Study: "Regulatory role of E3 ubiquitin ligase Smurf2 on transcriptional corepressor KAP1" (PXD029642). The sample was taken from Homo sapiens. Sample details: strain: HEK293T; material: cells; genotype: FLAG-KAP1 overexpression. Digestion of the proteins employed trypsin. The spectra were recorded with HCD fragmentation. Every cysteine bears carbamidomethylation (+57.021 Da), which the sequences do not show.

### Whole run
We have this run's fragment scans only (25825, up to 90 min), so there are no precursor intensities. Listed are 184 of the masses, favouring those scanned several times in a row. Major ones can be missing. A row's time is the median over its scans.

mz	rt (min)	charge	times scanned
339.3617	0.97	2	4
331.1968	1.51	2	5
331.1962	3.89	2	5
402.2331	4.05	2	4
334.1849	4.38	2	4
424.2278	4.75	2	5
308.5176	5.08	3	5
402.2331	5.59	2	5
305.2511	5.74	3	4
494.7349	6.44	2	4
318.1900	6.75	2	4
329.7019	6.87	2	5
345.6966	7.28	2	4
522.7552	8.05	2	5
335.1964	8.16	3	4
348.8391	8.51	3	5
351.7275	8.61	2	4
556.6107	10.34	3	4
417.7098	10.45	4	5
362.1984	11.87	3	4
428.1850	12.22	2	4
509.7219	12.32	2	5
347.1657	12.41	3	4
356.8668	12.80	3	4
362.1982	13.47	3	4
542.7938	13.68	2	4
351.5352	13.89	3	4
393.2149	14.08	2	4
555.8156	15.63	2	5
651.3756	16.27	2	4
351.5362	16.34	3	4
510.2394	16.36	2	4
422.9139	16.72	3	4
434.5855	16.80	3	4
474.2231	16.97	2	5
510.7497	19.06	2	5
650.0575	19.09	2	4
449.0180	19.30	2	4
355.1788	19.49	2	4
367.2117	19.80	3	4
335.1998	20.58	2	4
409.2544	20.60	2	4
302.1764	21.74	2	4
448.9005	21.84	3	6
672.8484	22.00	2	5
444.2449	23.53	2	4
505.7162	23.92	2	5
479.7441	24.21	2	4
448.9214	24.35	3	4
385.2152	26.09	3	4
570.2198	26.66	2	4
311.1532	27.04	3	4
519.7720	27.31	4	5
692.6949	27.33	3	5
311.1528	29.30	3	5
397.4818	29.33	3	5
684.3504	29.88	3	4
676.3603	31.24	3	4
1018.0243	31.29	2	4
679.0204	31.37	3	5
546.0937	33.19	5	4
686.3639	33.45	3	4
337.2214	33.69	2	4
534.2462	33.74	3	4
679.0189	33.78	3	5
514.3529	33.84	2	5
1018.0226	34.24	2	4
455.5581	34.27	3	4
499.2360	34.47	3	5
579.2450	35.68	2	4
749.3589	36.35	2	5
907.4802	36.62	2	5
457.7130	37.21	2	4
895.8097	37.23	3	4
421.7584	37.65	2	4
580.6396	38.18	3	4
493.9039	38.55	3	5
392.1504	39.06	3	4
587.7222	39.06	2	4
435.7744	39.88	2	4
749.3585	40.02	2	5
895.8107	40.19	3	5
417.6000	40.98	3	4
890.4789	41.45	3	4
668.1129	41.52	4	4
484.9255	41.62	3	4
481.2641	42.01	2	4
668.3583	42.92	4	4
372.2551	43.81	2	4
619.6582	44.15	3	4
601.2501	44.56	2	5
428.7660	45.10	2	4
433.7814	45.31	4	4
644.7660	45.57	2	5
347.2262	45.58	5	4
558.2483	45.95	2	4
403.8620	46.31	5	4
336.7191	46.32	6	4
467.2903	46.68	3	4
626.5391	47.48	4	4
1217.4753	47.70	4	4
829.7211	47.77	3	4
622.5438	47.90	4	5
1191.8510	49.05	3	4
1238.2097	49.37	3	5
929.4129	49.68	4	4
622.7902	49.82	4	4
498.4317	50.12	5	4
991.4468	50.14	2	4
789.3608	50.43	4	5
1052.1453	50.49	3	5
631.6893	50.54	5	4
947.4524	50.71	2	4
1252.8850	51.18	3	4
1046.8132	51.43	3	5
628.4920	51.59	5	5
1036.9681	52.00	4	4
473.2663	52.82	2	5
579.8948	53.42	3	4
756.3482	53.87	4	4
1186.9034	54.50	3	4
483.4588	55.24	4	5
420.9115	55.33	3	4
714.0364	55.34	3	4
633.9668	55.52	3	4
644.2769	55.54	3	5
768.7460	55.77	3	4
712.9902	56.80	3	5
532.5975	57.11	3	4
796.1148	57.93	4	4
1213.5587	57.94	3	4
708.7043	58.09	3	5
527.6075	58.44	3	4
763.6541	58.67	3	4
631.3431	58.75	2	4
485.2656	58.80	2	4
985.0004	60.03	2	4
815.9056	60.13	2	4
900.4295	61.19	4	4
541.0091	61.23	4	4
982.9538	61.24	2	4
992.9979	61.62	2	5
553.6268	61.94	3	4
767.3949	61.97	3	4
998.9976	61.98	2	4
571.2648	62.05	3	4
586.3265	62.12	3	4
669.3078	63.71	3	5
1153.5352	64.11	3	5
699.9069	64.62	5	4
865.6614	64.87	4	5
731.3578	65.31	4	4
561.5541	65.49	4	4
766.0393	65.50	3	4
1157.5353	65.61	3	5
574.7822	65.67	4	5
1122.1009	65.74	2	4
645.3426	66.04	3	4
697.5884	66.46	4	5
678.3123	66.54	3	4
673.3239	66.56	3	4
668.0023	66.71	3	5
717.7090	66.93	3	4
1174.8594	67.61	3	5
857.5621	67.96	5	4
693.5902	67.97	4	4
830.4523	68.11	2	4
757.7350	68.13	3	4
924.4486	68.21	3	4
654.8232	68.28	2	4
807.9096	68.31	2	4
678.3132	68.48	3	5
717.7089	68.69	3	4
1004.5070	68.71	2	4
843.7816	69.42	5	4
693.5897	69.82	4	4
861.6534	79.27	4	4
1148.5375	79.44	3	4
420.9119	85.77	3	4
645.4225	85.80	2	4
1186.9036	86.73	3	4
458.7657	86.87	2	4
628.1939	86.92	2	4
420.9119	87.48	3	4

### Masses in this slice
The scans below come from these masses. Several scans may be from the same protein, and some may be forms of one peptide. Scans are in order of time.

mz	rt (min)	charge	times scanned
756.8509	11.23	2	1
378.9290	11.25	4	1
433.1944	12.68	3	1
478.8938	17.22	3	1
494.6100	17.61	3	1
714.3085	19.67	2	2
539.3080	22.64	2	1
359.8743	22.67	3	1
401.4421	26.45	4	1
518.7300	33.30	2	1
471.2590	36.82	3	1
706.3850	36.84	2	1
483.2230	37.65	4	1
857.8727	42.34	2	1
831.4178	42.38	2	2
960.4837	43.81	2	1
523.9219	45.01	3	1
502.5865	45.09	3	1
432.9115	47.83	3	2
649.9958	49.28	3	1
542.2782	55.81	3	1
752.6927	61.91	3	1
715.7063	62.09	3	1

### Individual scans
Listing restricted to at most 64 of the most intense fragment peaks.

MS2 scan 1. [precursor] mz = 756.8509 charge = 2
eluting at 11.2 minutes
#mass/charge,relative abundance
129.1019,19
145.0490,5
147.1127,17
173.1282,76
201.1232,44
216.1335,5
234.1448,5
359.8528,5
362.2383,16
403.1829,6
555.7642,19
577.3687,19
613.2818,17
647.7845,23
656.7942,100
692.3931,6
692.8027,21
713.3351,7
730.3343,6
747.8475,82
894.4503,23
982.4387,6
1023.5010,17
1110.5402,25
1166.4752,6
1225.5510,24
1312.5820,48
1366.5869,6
Plausible peptides:
#1 SLSDSESDDSKSKK	high
From: Chromobox protein homolog 3 (CBX3, Q13185)
Identified fragments: y1-H2O (129.1019); y1 (147.1127); a2 (173.1282); b2 (201.1232); SK internal (216.1335); y3 (362.2383); b4 (403.1829); y10++ (555.7642); y5 (577.3687); y11++ (613.2818); y12-H2O++ (647.7845); y12++ (656.7942); y6 (692.3931); y13++ (713.3351); precursor-H2O++ (747.8475); y8 (894.4503); y9 (1023.5010); y10 (1110.5402); y11 (1225.5510); y12 (1312.5820); b13 (1366.5869)

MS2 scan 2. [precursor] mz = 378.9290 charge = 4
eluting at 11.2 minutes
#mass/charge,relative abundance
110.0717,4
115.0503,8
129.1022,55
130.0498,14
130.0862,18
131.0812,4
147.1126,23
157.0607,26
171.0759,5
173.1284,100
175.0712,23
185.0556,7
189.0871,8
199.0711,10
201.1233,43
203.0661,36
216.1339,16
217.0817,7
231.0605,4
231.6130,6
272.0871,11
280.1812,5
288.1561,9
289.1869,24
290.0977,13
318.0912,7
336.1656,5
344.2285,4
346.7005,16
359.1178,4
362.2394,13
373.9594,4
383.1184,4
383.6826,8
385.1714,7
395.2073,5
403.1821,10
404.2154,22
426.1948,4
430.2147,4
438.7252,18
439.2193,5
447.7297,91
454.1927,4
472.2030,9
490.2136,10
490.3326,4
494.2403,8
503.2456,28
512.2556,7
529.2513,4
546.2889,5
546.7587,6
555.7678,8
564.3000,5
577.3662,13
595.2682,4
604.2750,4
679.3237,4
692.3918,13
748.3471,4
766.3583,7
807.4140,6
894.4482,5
Same neutral mass as scan 1, in a different charge state and at about the same time. Recurring here: scan 1's b2, b4, y1, y3, y5, y6, y8 and y10++.
Plausible peptides:
#1 SLSDSESDDSKSKK	fairly high
From: Chromobox protein homolog 3 (CBX3, Q13185)
Identified fragments: y1-H2O (129.1022); y1-NH3 (130.0862); y1 (147.1126); a2 (173.1284); SD-CO internal (175.0712); SD-H2O internal (185.0556); SE-CO internal (189.0871); SE-H2O internal (199.0711); b2 (201.1233); SD internal (203.0661); SK internal (216.1339); SE internal (217.0817); DD internal (231.0605); SDS-H2O internal (272.0871); y5-H2O++ (280.1812); b3 (288.1561); y5++ (289.1869); SDS internal (290.0977); SDD internal (318.0912); y3-H2O (344.2285); y6++ (346.7005); y3 (362.2394); b4-H2O (385.1714); y7-H2O++ (395.2073); b4 (403.1821); y7++ (404.2154); y8-H2O++ (438.7252); y8-NH3++ (439.2193); y8++ (447.7297); b5-H2O (472.2030); b5 (490.2136); y4 (490.3326); y9-H2O++ (503.2456); y9++ (512.2556); y10-H2O++ (546.7587); y10++ (555.7678); y5 (577.3662); y11-H2O++ (604.2750); y6 (692.3918); y7 (807.4140); y8 (894.4482)

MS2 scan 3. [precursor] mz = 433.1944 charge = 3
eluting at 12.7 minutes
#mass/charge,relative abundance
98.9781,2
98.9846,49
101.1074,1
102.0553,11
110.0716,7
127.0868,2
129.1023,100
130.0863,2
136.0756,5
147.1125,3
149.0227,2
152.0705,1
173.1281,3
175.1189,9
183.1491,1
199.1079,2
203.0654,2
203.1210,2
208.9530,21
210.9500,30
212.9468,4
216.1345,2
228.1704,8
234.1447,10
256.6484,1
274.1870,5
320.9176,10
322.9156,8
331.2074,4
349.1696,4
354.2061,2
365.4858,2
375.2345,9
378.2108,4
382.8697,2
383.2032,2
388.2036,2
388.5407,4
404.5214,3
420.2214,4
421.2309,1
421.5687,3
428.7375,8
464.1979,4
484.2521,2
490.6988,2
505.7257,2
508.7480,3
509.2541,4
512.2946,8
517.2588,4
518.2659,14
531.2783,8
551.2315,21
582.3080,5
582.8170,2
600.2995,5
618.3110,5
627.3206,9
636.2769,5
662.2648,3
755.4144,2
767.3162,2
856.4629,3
Plausible peptides:
#1 KSLSDSESDDSK	high
From: Chromobox protein homolog 3 (CBX3, Q13185)
Identified fragments: a1 (101.1074); Imm-E (102.0553); y1-H2O (129.1023); y1-NH3 (130.0863); y1 (147.1125); b2-NH3 (199.1079); b2 (216.1345); y2 (234.1447); y3 (349.1696); y4 (464.1979); b5 (531.2783); y5 (551.2315); b6-H2O (600.2995); b6 (618.3110); y6-H2O (662.2648); y7 (767.3162)

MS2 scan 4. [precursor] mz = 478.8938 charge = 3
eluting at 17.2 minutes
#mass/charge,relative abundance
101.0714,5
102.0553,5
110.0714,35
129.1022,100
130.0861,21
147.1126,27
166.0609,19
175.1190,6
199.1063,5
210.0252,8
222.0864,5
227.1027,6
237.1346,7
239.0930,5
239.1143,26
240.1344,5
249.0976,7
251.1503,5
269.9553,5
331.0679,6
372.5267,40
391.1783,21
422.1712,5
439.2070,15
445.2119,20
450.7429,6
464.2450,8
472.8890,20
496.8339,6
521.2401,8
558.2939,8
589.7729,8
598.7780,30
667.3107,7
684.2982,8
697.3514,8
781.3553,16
Plausible peptides:
#1 THTGEKPYVCDK	high
From: Zinc finger protein 69 homolog (ZFP69, Q49AA0)
Identified fragments: Imm-E (102.0553); Imm-H (110.0714); y1-H2O (129.1022); y1-NH3 (130.0861); y1 (147.1126); b2 (239.1143); y6++ (391.1783); y3 (422.1712); y11+++ (445.2119); precursor-H2O+++ (472.8890); y4 (521.2401); y10-H2O++ (589.7729); y10++ (598.7780); y11++ (667.3107); y5 (684.2982); y6 (781.3553)

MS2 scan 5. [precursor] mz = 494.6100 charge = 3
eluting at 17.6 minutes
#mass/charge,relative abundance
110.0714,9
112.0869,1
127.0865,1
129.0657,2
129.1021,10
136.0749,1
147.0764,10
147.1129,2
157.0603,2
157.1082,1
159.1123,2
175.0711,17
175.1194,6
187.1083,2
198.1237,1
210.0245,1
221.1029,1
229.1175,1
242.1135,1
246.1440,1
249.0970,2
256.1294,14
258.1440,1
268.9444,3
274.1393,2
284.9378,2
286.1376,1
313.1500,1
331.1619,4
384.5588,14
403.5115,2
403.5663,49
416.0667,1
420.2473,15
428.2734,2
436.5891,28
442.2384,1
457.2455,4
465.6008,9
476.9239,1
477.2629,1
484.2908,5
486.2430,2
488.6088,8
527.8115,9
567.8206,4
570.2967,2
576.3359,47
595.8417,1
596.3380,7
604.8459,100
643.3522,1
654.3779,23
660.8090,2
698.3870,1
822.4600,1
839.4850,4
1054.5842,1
Plausible peptides:
#1 SSVGPSKPVSQPRR	high
From: Spindlin-1 (SPIN1, Q9Y657)
Identified fragments: Imm-R-NH3 (112.0869); a2 (147.0764); b2-H2O (157.0603); y1-H2O (157.1082); SV-CO internal (159.1123); b2 (175.0711); y1 (175.1194); SV internal (187.1083); GPS internal (242.1135); a3 (246.1440); b3-H2O (256.1294); b3 (274.1393); b4-H2O (313.1500); b4 (331.1619); y11+++ (403.5663); y7++ (420.2473); y3 (428.2734); y12+++ (436.5891); y13+++ (465.6008); y8++ (484.2908); precursor-H2O+++ (488.6088); y9++ (527.8115); y10-NH3++ (567.8206); y10++ (576.3359); y11-H2O++ (595.8417); y11-NH3++ (596.3380); y11++ (604.8459); y12++ (654.3779); y7-NH3 (822.4600); y7 (839.4850)

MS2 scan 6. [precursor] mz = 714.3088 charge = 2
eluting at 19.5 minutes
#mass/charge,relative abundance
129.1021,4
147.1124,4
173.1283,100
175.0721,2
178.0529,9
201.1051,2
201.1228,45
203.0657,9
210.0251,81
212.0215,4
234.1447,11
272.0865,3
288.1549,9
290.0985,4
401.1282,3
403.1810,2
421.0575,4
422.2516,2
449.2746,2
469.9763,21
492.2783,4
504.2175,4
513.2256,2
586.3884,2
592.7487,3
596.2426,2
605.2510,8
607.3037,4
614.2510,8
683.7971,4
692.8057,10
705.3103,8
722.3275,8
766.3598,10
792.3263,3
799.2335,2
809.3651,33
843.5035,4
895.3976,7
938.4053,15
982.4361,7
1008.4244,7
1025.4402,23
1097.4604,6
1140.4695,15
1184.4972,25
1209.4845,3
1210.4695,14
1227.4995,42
Against scan 2, this peptide measures about 85.08 Da lighter. Recurring here: that scan's b2, b3, b4 and y1. Moved by the same mass, divided by the ion's charge: that scan's y5 to 492.2783 (y4 here), y6 to 607.3037 (y5 here), y7 to 722.3275 (y6 here), y8 to 809.3651 (y7 here), y10++ to 513.2256 (y9++ here).
Plausible peptides:
#1 SLSDSESDDSK[Carbamyl]SK	fairly high
From: Chromobox protein homolog 3 (CBX3, Q13185)
Identified fragments: y1-H2O (129.1021); y1 (147.1124); a2 (173.1283); SD-CO internal (175.0721); b2 (201.1228); SD internal (203.0657); y2 (234.1447); SDS-H2O internal (272.0865); b3 (288.1549); SDS internal (290.0985); b4 (403.1810); y4 (492.2783); y9-H2O++ (504.2175); y9++ (513.2256); y11-H2O++ (605.2510); y5 (607.3037); y11++ (614.2510); precursor-H2O++ (705.3103); y6 (722.3275); y7-NH3 (792.3263); y7 (809.3651); y8 (938.4053); y9-NH3 (1008.4244); y9 (1025.4402); y10 (1140.4695); y11-H2O (1209.4845); y11-NH3 (1210.4695); y11 (1227.4995)

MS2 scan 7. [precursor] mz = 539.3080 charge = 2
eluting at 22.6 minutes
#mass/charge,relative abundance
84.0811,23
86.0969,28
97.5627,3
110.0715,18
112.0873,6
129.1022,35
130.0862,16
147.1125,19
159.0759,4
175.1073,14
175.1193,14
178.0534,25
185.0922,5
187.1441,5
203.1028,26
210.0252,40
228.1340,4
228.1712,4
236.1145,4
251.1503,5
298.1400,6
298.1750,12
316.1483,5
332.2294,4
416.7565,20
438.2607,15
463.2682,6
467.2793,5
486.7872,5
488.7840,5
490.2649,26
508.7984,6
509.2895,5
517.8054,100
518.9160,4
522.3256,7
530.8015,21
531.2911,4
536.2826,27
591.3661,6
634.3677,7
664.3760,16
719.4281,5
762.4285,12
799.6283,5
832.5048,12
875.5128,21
Plausible peptides:
#1 TTLQK[Carbamyl]MGKK	medium
From: Chromobox protein homolog 3 (CBX3, Q13185), if the peptide is right
Identified fragments: Imm-K-NH3 (84.0811); Imm-L/I (86.0969); y1-H2O (129.1022); y1-NH3 (130.0862); y1 (147.1125); a2 (175.1073); b2-H2O (185.0922); b2 (203.1028); b3-H2O (298.1750); y3 (332.2294); y7++ (438.2607); y4 (463.2682); y8++ (488.7840); y5 (634.3677); y6 (762.4285); y7 (875.5128)

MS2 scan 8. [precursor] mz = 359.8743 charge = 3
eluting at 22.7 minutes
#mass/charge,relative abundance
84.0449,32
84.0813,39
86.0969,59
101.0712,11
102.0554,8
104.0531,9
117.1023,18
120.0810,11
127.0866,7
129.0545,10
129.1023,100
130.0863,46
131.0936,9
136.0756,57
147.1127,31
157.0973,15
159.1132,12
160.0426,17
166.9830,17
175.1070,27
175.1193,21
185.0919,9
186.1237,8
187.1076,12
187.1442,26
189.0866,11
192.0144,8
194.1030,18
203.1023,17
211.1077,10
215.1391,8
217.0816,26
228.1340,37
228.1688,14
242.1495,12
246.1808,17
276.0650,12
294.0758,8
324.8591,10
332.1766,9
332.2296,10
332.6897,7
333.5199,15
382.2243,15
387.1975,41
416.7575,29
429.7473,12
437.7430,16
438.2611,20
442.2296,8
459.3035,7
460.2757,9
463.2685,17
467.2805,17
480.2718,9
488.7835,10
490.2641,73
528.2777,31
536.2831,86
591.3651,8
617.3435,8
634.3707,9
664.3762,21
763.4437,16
Plausible peptides:
#1 TTLQK[Carbamyl]MGKK	fairly high
From: Chromobox protein homolog 3 (CBX3, Q13185)
Identified fragments: Imm-Q-NH3 (84.0449); Imm-K-NH3 (84.0813); Imm-L/I (86.0969); Imm-Q (101.0712); Imm-M (104.0531); y1-H2O (129.1023); y1-NH3 (130.0863); y1 (147.1127); a2 (175.1070); b2-H2O (185.0919); b2 (203.1023); y3 (332.2296); y7-NH3++ (429.7473); y7++ (438.2611); y4 (463.2685); y8-NH3++ (480.2718); y8++ (488.7835); y5-NH3 (617.3435); y5 (634.3707)

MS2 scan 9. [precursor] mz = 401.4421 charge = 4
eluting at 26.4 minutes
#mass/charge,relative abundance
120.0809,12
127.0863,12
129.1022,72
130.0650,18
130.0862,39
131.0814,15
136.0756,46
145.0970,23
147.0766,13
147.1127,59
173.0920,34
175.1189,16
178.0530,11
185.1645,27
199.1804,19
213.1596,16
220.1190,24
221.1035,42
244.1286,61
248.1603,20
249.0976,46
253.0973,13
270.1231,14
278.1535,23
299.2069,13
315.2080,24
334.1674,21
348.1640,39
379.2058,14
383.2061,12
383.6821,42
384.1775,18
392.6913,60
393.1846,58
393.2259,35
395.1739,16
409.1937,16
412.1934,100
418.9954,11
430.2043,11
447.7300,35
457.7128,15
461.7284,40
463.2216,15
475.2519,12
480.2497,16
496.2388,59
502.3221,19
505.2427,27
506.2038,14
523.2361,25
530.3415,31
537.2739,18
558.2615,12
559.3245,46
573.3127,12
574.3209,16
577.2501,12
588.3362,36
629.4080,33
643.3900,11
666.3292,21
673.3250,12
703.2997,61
Plausible peptides:
#1 SRADAGHAGVSANMMK	high
From: Spindlin-1 (SPIN1, Q9Y657)
Identified fragments: y1-H2O (129.1022); y1-NH3 (130.0862); y1 (147.1127); GVS internal (244.1286); y2 (278.1535); b7++ (348.1640); b8++ (383.6821); y3 (409.1937); b9++ (412.1934); b4 (430.2043); b10++ (461.7284); b11-H2O++ (496.2388); b11++ (505.2427); y4 (523.2361); b6 (558.2615); y5-NH3 (577.2501)

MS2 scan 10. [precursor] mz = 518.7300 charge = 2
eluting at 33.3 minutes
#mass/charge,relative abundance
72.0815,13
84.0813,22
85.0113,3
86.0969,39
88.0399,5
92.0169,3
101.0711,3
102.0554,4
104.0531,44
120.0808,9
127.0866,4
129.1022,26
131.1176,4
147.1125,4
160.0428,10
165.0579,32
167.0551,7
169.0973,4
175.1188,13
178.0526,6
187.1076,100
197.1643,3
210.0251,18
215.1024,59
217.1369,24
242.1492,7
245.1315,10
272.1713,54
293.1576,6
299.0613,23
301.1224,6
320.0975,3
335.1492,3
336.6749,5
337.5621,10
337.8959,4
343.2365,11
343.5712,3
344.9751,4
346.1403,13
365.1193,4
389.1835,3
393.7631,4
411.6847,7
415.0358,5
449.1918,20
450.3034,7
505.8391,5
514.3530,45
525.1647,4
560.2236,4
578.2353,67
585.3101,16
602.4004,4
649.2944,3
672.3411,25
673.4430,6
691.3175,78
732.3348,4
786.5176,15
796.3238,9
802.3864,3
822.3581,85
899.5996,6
Plausible peptides:
#1 DVMLENCR	high
From: Zinc finger protein 557 (ZNF557, Q8N988) (or a close relative)
Identified fragments: Imm-V (72.0815); Imm-L/I (86.0969); a1 (88.0399); Imm-E (102.0554); Imm-M (104.0531); y1 (175.1188); a2 (187.1076); b2 (215.1024); ML-CO internal (217.1369); ML internal (245.1315); y2 (335.1492); b3 (346.1403); y6++ (411.6847); y3 (449.1918); y4-H2O (560.2236); y4 (578.2353); y5 (691.3175); y6 (822.3581)

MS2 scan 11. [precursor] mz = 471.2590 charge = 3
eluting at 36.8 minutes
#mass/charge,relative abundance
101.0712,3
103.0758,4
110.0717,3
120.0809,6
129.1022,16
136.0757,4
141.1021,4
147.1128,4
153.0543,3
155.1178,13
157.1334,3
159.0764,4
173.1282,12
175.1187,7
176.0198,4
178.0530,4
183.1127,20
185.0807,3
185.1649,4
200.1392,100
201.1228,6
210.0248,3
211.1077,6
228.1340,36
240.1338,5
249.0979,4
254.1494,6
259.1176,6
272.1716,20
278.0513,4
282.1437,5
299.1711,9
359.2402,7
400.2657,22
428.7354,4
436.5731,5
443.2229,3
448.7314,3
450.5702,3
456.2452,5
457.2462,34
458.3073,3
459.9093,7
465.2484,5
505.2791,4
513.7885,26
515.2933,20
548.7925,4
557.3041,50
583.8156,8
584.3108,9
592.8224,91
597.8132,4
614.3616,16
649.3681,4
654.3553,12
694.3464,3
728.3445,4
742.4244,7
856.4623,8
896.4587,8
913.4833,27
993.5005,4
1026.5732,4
Plausible peptides:
#1 NLASLGNQVDKPR	high
From: Zinc finger protein 557 (ZNF557, Q8N988)
Identified fragments: Imm-Q (101.0712); AS internal (159.0764); SL-CO internal (173.1282); y1 (175.1187); SL-H2O internal (183.1127); a2 (200.1392); SL internal (201.1228); b2-NH3 (211.1077); b2 (228.1340); y2 (272.1716); b3-NH3 (282.1437); b3 (299.1711); y3 (400.2657); y7++ (428.7354); y8-NH3++ (448.7314); y8++ (457.2462); y9-NH3++ (505.2791); y9++ (513.7885); y4 (515.2933); y10-NH3++ (548.7925); y10++ (557.3041); y11-H2O++ (583.8156); y11-NH3++ (584.3108); y11++ (592.8224); y5 (614.3616); y12++ (649.3681); y6 (742.4244); y7 (856.4623); y8-NH3 (896.4587); y8 (913.4833); y9 (1026.5732)

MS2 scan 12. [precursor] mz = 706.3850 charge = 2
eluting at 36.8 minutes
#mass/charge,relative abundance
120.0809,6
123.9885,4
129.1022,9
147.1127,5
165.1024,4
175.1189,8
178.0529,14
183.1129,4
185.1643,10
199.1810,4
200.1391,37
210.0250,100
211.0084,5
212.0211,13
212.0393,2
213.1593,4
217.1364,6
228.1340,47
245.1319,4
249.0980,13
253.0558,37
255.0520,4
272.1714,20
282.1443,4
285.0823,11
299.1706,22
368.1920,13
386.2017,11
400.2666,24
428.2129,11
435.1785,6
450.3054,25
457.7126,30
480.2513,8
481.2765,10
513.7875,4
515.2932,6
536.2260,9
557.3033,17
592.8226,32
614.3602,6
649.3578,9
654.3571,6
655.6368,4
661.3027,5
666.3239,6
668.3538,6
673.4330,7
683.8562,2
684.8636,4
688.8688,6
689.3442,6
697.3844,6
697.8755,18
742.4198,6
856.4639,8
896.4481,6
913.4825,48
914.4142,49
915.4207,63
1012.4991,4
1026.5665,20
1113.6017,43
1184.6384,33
Same neutral mass as scan 11, at another charge and at about the same time. Recurring here: scan 11's y6, y7, y8, y9, y9++, y10++, y11++ and y12++.
Plausible peptides:
#1 NLASLGNQVDKPR	high
From: Zinc finger protein 557 (ZNF557, Q8N988)
Identified fragments: y1 (175.1189); a2 (200.1391); b2 (228.1340); y2 (272.1714); b3-NH3 (282.1443); b3 (299.1706); b4-H2O (368.1920); b4 (386.2017); y3 (400.2666); b5-H2O (481.2765); y9++ (513.7875); y4 (515.2932); y10++ (557.3033); y11++ (592.8226); y5 (614.3602); y12++ (649.3578); precursor-H2O++ (697.3844); precursor-NH3++ (697.8755); y6 (742.4198); y7 (856.4639); y8 (913.4825); b10 (1012.4991); y9 (1026.5665); y10 (1113.6017); y11 (1184.6384)

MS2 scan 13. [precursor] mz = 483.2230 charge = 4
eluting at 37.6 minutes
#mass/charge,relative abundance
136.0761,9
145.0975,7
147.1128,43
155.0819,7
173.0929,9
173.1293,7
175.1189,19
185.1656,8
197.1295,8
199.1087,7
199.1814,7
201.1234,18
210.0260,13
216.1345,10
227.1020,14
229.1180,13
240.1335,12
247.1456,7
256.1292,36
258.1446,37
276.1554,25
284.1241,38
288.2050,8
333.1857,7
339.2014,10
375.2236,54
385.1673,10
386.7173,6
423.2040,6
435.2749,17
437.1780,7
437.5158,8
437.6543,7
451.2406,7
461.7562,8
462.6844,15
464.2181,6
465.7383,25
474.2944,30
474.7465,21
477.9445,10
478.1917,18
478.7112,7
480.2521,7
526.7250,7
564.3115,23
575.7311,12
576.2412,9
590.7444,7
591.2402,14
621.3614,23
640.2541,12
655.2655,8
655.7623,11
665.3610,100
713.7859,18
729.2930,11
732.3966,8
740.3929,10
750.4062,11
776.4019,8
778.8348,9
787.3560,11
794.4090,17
Plausible peptides:
#1 SKKVEEAEPEEFVVEK, carrying an iron(III) ion in place of three protons (+52.911 Da) at an undetermined site	fairly high
From: Chromobox protein homolog 3 (CBX3, Q13185)
Identified fragments: y1 (147.1128); b2-NH3 (199.1087); b2 (216.1345); b7+++ (258.1446); y2 (276.1554); y3 (375.2236); b7++ (386.7173); b11+++ (437.1780); b11+++ M+1 (437.5158); b8++ (451.2406); y4 (474.2944); precursor-H2O++++ (478.7112); b10++ (590.7444); y5 (621.3614); b11++ (655.2655); b11++ M+1 (655.7623); y6-H2O (732.3966); y6 (750.4062)

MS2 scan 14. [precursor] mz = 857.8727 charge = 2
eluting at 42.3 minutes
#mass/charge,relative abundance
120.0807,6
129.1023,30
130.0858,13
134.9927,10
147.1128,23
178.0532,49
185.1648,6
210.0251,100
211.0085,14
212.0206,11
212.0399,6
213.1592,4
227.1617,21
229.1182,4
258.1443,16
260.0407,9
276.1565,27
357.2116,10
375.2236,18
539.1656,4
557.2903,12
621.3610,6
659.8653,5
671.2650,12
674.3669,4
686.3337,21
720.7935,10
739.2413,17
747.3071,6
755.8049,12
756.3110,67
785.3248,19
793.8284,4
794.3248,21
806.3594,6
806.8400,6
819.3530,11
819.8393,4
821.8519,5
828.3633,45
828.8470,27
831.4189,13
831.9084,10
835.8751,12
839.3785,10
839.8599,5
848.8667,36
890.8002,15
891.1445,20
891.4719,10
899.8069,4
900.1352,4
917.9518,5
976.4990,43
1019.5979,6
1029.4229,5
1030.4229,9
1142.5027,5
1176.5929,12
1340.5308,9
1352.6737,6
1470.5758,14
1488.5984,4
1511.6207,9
Relative to scan 13, the neutral mass is about 215.13 Da lighter. Recurring here: scan 13's y1, y2, y3 and y5.
Plausible peptides:
#1 KVEEAEPEEFVVEK + an iron(III) ion in place of three protons (+52.911 Da) (site open)	fairly high
From: Chromobox protein homolog 3 (CBX3, Q13185)
Identified fragments: Imm-F (120.0807); y1-H2O (129.1023); y1-NH3 (130.0858); y1 (147.1128); y2-H2O (258.1443); y2 (276.1565); b3 (357.2116); y3 (375.2236); b4 (539.1656); y5 (621.3610); y11-NH3++ (671.2650); b6 (739.2413); y13-NH3++ (785.3248); y13++ (793.8284); precursor-H2O++ (848.8667); y8 (976.4990); y10 (1176.5929); b11 (1340.5308); y12-NH3 (1470.5758)

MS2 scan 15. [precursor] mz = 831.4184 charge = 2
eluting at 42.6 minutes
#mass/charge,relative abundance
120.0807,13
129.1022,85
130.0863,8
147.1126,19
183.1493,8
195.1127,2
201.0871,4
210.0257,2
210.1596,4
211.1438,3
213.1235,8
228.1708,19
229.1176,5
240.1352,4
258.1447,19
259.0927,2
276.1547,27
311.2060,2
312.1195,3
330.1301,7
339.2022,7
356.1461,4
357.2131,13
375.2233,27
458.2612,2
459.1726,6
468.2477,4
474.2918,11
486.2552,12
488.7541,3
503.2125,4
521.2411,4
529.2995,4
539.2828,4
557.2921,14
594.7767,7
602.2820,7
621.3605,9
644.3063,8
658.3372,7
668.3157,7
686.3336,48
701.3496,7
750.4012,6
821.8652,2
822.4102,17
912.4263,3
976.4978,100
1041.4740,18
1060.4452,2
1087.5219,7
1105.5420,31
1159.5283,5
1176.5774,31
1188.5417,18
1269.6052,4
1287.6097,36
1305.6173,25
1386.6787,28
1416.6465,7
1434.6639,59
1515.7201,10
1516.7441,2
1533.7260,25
Compared with scan 14, the neutral mass is about 52.91 Da lighter. Shared peaks include scan 14's b3, y1, y2, y3, y5, y8 and y10. Moved by the same mass: that scan's b4 to 486.2552, b6 to 686.3336, b11 to 1287.6097.
Plausible peptides:
#1 KVEEAEPEEFVVEK	high
From: Chromobox protein homolog 3 (CBX3, Q13185)
Identified fragments: Imm-F (120.0807); y1-H2O (129.1022); y1-NH3 (130.0863); y1 (147.1126); EA internal (201.0871); b2-H2O (210.1596); b2-NH3 (211.1438); b2 (228.1708); VE internal (229.1176); y2-H2O (258.1447); EE internal (259.0927); y2 (276.1547); EEA-H2O internal (312.1195); EEA internal (330.1301); b3-H2O (339.2022); EPE internal (356.1461); b3 (357.2131); y3 (375.2233); a4 (458.2612); EEAE internal (459.1726); b4-H2O (468.2477); y4 (474.2918); b4 (486.2552); y8++ (488.7541); PEEF internal (503.2125); b9++ (521.2411); a5 (529.2995); b5-H2O (539.2828); b5 (557.2921); b10++ (594.7767); PEEFV internal (602.2820); y5 (621.3605); b11++ (644.3063); a6 (658.3372); b6 (686.3336); PEEFVV internal (701.3496); y6 (750.4012); precursor-H2O++ (822.4102); b8 (912.4263); y8 (976.4978); b9 (1041.4740); y9-H2O (1087.5219); y9 (1105.5420); y10 (1176.5774); b10 (1188.5417); b11-H2O (1269.6052); b11 (1287.6097); y11 (1305.6173); b12 (1386.6787); y12-H2O (1416.6465); y12 (1434.6639); b13 (1515.7201); y13 (1533.7260)

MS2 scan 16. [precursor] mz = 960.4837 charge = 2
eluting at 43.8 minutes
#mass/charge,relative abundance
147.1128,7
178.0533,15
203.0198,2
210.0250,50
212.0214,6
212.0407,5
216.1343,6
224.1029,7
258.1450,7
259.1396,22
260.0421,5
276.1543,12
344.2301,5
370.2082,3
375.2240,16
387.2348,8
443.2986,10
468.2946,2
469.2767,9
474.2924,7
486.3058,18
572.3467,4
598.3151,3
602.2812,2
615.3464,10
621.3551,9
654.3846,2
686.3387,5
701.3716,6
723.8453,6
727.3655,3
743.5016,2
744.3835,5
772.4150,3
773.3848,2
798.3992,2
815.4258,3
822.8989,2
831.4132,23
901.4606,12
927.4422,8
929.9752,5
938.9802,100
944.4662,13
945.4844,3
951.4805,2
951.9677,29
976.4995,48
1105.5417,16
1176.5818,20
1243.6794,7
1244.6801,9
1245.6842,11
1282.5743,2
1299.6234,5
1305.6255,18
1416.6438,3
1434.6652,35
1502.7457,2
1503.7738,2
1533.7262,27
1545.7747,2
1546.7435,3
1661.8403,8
Compared with scan 13, this peptide measures about 9.91 Da lighter. Recurring here: that scan's y1, y2, y3, y4 and y5.
Plausible peptides:
#1 SK[Carbamyl]KVEEAEPEEFVVEK	fairly high
From: Chromobox protein homolog 3 (CBX3, Q13185)
Identified fragments: y1 (147.1128); y2-H2O (258.1450); b2 (259.1396); y2 (276.1543); b3-NH3 (370.2082); y3 (375.2240); b3 (387.2348); b4-H2O (468.2946); b4-NH3 (469.2767); y4 (474.2924); b4 (486.3058); b5-NH3 (598.3151); PEEFV internal (602.2812); b5 (615.3464); y5 (621.3551); b12++ (723.8453); b6-NH3 (727.3655); b6 (744.3835); b13++ (773.3848); b7-NH3 (798.3992); b7 (815.4258); b14++ (822.8989); y14++ (831.4132); b8-NH3 (927.4422); b8 (944.4662); precursor-H2O++ (951.4805); precursor-NH3++ (951.9677); y8 (976.4995); y9 (1105.5417); y10 (1176.5818); b11-NH3 (1282.5743); b11 (1299.6234); y11 (1305.6255); y12-H2O (1416.6438); y12 (1434.6652); y13 (1533.7262); y14 (1661.8403)

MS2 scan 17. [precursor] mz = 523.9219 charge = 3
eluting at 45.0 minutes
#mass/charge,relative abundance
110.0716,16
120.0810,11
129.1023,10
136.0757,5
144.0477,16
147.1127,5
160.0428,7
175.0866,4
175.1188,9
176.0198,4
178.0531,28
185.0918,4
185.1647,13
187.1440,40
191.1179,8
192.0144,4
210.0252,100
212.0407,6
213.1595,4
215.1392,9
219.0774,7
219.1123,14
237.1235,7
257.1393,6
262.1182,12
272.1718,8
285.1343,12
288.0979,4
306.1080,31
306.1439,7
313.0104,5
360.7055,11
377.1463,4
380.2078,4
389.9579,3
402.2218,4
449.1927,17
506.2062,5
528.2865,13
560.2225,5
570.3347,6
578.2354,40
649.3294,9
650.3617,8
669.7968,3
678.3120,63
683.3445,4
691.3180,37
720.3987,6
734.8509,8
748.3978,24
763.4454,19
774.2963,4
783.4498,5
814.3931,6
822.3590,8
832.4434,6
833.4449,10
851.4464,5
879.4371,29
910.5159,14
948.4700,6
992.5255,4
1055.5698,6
Compared with scan 10, the neutral mass is about 533.30 Da heavier. The peaks in common include that scan's y1, y3, y4, y5 and y6. Shifted by that mass: that scan's b2 to 748.3978 (b6 here), b3 to 879.4371 (b7 here).
Plausible peptides:
#1 TLYRDVMLENCR	high
From: Zinc finger protein 557 (ZNF557, Q8N988) (or a close relative)
Identified fragments: Imm-Y (136.0757); y1 (175.1188); a2 (187.1440); b2 (215.1392); y3 (449.1927); y4-H2O (560.2225); y4 (578.2354); b5 (649.3294); y10-NH3++ (669.7968); y10++ (678.3120); y5 (691.3180); a6 (720.3987); y11++ (734.8509); b6 (748.3978); y6 (822.3590); a7 (851.4464); b7 (879.4371); b8 (992.5255)

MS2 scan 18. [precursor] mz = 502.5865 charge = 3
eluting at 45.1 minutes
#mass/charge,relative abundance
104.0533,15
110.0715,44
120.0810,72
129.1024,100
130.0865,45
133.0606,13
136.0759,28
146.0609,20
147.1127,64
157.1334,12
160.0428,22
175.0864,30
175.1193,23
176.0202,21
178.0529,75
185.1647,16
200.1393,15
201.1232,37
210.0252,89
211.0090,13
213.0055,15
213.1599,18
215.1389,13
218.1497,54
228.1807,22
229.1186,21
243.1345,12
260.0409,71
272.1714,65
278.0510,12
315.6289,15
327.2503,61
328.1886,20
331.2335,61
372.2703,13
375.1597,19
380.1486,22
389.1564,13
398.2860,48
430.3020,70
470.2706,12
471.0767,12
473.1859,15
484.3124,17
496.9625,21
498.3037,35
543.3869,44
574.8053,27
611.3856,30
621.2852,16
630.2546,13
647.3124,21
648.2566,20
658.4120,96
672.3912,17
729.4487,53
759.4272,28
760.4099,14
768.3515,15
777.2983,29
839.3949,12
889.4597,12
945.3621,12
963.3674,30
Plausible peptides:
#1 W[Oxidation]KDSDEADLVLAK	medium
From: Chromobox protein homolog 3 (CBX3, Q13185), if the peptide is right
Identified fragments: y1-H2O (129.1024); y1-NH3 (130.0865); y1 (147.1127); a1 (175.0864); y2-H2O (200.1393); y2-NH3 (201.1232); y2 (218.1497); b5-H2O++ (315.6289); DLV internal (328.1886); y3 (331.2335); b6-H2O++ (380.1486); b6++ (389.1564); y4 (430.3020); b8-H2O++ (473.1859); y5 (543.3869); b5-H2O (630.2546); b5 (648.2566); y6 (658.4120); y7 (729.4487); b6 (777.2983); b8-H2O (945.3621); b8 (963.3674)

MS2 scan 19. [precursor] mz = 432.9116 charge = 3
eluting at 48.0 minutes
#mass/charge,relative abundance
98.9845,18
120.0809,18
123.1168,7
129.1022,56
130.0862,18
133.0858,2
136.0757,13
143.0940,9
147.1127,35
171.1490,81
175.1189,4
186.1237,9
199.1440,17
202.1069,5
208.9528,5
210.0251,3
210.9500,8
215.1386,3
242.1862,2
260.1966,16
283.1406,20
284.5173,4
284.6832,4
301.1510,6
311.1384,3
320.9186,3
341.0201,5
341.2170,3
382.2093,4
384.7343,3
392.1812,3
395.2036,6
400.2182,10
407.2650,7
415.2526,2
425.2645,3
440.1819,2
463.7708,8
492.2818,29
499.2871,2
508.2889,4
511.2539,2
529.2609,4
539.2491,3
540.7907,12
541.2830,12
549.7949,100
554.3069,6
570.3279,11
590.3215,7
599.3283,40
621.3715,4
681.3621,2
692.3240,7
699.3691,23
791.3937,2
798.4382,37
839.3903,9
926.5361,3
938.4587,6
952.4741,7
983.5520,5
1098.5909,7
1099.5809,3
Plausible peptides:
#1 VVN[Deamidated]GKVEYFLK	high
From: Chromobox protein homolog 3 (CBX3, Q13185)
Identified fragments: Imm-F (120.0809); y1-H2O (129.1022); y1-NH3 (130.0862); Imm-Y (136.0757); y1 (147.1127); a2 (171.1490); GK internal (186.1237); b2 (199.1440); y2-H2O (242.1862); y2 (260.1966); N[Deamidated]GK internal (301.1510); YF internal (311.1384); VEY internal (392.1812); VN[Deamidated]GK internal (400.2182); y3 (407.2650); EYF internal (440.1819); y7++ (463.7708); y8++ (492.2818); b5 (499.2871); VEYF internal (539.2491); y9-H2O++ (540.7907); y9-NH3++ (541.2830); y9++ (549.7949); y4 (570.3279); y10-H2O++ (590.3215); y10++ (599.3283); y5-H2O (681.3621); y5 (699.3691); y6 (798.4382); y7 (926.5361); y8 (983.5520); y9 (1098.5909)

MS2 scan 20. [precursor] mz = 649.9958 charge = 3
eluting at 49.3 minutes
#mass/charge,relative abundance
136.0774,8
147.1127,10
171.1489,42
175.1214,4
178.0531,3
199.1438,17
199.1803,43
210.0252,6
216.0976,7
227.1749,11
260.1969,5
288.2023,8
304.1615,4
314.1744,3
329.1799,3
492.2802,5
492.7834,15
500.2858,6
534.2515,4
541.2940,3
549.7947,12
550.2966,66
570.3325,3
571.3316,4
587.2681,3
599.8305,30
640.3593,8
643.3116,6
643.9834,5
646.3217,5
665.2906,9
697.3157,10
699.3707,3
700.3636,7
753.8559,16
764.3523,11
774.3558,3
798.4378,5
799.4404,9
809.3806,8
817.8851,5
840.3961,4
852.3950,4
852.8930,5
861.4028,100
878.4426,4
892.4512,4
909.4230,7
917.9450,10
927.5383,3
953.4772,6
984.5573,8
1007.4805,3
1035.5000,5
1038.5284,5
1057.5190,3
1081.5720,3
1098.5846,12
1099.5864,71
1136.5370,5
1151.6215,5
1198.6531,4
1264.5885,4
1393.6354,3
Plausible peptides:
#1 LISQLEQEDKVMTEER	high
From: Zinc finger protein 557 (ZNF557, Q8N988)
Identified fragments: y1 (175.1214); a2 (199.1803); b2 (227.1749); y2 (304.1615); ISQ internal (329.1799); y4 (534.2515); precursor-H2O+++ (643.9834); y5 (665.2906); y11++ (697.3157); y12++ (753.8559); y6 (764.3523); y13-NH3++ (809.3806); y13++ (817.8851); y14-H2O++ (852.3950); y14-NH3++ (852.8930); y14++ (861.4028); y7 (892.4512); y15-NH3++ (909.4230); y15++ (917.9450); y8 (1007.4805); y9 (1136.5370); y10 (1264.5885); y11 (1393.6354)

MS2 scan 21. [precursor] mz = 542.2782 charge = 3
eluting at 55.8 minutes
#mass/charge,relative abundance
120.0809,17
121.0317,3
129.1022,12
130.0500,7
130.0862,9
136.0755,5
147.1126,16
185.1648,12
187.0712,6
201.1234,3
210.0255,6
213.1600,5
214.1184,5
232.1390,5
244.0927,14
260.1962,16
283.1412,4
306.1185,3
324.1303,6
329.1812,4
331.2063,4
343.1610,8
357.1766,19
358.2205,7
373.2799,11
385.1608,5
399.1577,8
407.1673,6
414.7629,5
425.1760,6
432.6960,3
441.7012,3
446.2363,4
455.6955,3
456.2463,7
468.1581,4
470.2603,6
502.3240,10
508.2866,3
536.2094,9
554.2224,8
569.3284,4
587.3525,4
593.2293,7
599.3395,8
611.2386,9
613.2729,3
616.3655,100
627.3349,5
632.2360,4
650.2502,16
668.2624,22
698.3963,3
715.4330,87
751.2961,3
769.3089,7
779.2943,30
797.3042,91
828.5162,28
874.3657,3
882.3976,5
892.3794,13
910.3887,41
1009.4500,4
Plausible peptides:
#1 EGHTEGGELVNELLK	high
From: Zinc finger protein 557 (ZNF557, Q8N988)
Identified fragments: y1-H2O (129.1022); y1-NH3 (130.0862); y1 (147.1126); LV-CO internal (185.1648); b2 (187.0712); LV internal (213.1600); VN internal (214.1184); NE internal (244.0927); y2 (260.1962); b3-H2O (306.1185); b3 (324.1303); VNE internal (343.1610); NEL internal (357.1766); y6++ (358.2205); y3 (373.2799); b8++ (399.1577); b4-H2O (407.1673); y7++ (414.7629); b4 (425.1760); b9++ (455.6955); ELVN internal (456.2463); NELL internal (470.2603); y4 (502.3240); b5-H2O (536.2094); b5 (554.2224); b6-H2O (593.2293); y5-NH3 (599.3395); b6 (611.2386); y5 (616.3655); b7-H2O (650.2502); b7 (668.2624); y6 (715.4330); a8 (769.3089); b8-H2O (779.2943); b8 (797.3042); y7 (828.5162); a9 (882.3976); b9-H2O (892.3794); b9 (910.3887); b10 (1009.4500)

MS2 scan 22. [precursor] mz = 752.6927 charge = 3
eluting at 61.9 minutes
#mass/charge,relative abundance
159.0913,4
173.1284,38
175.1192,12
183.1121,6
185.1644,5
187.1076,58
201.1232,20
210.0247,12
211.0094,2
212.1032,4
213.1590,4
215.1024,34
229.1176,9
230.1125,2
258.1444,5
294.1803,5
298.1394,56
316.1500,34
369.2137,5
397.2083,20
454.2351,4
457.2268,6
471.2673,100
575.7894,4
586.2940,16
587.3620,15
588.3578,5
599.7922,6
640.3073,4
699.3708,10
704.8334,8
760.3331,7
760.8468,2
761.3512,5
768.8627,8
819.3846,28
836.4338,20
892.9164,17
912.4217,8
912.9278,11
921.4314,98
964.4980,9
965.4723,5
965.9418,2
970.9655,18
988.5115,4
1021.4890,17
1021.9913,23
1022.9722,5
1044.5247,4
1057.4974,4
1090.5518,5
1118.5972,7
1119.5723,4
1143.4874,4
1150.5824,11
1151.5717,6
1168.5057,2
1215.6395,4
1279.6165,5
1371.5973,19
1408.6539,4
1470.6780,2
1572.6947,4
Plausible peptides:
#1 DVTVGFTQEEWQHLDPAQR	high
From: Zinc finger protein 37A (ZNF37A, P17032)
Identified fragments: Imm-W (159.0913); VT-CO internal (173.1284); y1 (175.1192); VT-H2O internal (183.1121); a2 (187.1076); VT internal (201.1232); TQ-H2O internal (212.1032); b2 (215.1024); LD internal (229.1176); TQ internal (230.1125); TVG internal (258.1444); b3-H2O (298.1394); b3 (316.1500); b4-H2O (397.2083); y4 (471.2673); y9++ (575.7894); y5 (586.2940); y10++ (640.3073); y6 (699.3708); y11++ (704.8334); y12++ (768.8627); y13++ (819.3846); y7 (836.4338); y14++ (892.9164); y15-H2O++ (912.4217); y15-H2O++ M+1 (912.9278); y15++ (921.4314); y8 (964.4980); y16++ (970.9655); y17++ (1021.4890); y17++ M+1 (1021.9913); y9 (1150.5824); y10 (1279.6165); y11 (1408.6539)

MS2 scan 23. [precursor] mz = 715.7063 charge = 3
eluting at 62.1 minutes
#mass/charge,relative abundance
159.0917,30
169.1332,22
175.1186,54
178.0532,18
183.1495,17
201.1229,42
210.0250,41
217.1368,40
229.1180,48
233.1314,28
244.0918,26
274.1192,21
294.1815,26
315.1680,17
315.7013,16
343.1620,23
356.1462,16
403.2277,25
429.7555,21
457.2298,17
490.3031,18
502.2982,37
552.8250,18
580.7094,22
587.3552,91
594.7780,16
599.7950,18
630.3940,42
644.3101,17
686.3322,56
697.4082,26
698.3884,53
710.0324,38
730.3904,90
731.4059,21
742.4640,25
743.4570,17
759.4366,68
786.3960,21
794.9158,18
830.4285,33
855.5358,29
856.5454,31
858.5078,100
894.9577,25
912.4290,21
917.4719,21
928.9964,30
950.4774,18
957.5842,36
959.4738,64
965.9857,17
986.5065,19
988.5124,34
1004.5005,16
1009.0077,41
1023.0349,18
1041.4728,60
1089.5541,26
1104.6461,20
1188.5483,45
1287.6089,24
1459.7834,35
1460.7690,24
Relative to scan 15, this peptide measures about 483.27 Da heavier. Shared peaks include that scan's b6, b8, b9, b10, b10++, b11 and b11++. Moved by the same mass: scan 15's y1 to 630.3940 (y5 here), y2 to 759.4366 (y6 here), y3 to 858.5078 (y7 here), y4 to 957.5842 (y8 here), y5 to 1104.6461 (y9 here).
Plausible peptides:
#1 KVEEAEPEEFVVEKVLDR	high
From: Chromobox protein homolog 3 (CBX3, Q13185)
Identified fragments: y1 (175.1186); VE-CO internal (201.1229); VE internal (229.1180); y5++ (315.7013); EPE internal (356.1462); y3 (403.2277); y7++ (429.7555); y4 (502.2982); y9++ (552.8250); b10++ (594.7780); y5 (630.3940); b11++ (644.3101); b6 (686.3322); precursor-NH3+++ (710.0324); y12++ (730.3904); y6 (759.4366); y13-NH3++ (786.3960); y13++ (794.9158); y14++ (830.4285); y7 (858.5078); y15++ (894.9577); b8 (912.4290); y16-H2O++ (950.4774); y8 (957.5842); y16++ (959.4738); y17++ (1009.0077); b9 (1041.4728); y9 (1104.6461); b10 (1188.5483); b11 (1287.6089); y12 (1459.7834)

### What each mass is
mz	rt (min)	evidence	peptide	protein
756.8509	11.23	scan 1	SLSDSESDDSKSKK	CBX3
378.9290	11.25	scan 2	SLSDSESDDSKSKK	CBX3
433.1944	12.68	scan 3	KSLSDSESDDSK	CBX3
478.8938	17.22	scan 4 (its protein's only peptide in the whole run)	THTGEKPYVCDK	ZFP69 (rests on one peptide)
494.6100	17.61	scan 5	SSVGPSKPVSQPRR	SPIN1
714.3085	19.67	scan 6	SLSDSESDDSK[Carbamyl]SK	CBX3
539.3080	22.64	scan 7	TTLQK[Carbamyl]MGKK (uncertain)	CBX3, if the peptide is right
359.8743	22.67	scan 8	TTLQK[Carbamyl]MGKK	CBX3
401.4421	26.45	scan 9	SRADAGHAGVSANMMK	SPIN1
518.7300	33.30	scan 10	DVMLENCR	ZNF557 (or a close relative)
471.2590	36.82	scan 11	NLASLGNQVDKPR	ZNF557
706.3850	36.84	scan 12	NLASLGNQVDKPR	ZNF557
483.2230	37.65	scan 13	SKKVEEAEPEEFVVEK with an iron(III) ion in place of three protons (+52.911 Da); the site is not settled	CBX3
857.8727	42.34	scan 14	KVEEAEPEEFVVEK plus an iron(III) ion in place of three protons (+52.911 Da), site not determined	CBX3
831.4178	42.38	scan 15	KVEEAEPEEFVVEK	CBX3
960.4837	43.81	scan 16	SK[Carbamyl]KVEEAEPEEFVVEK	CBX3
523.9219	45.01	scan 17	TLYRDVMLENCR	ZNF557 (or a close relative)
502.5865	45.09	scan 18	W[Oxidation]KDSDEADLVLAK (uncertain)	CBX3, if the peptide is right
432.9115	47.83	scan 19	VVN[Deamidated]GKVEYFLK	CBX3
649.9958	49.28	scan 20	LISQLEQEDKVMTEER	ZNF557
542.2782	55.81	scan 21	EGHTEGGELVNELLK	ZNF557
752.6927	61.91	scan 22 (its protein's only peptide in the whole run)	DVTVGFTQEEWQHLDPAQR	ZNF37A (rests on one peptide)
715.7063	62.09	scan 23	KVEEAEPEEFVVEKVLDR	CBX3

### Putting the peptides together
- Scans 1, 2, 3, 6, 8, 13, 14, 15, 16, 19 and 23: 8 peptides of Chromobox protein homolog 3 (CBX3, Q13185). These scans cover residues 6-14, 19-38, 40-50 and 92-106 of its 183 residues. Scans 7 and 18 may belong here too.
- Scans 5 and 9: 2 peptides of Spindlin-1 (SPIN1, Q9Y657). These scans cover residues 13-28 and 38-51 of its 262 residues.
- Scans 10, 11, 12, 17, 20 and 21: 5 peptides of Zinc finger protein 557 (ZNF557, Q8N988). These scans cover residues 15-29 and 59-99 of its 423 residues. 2 of the peptides could also come from a close relative.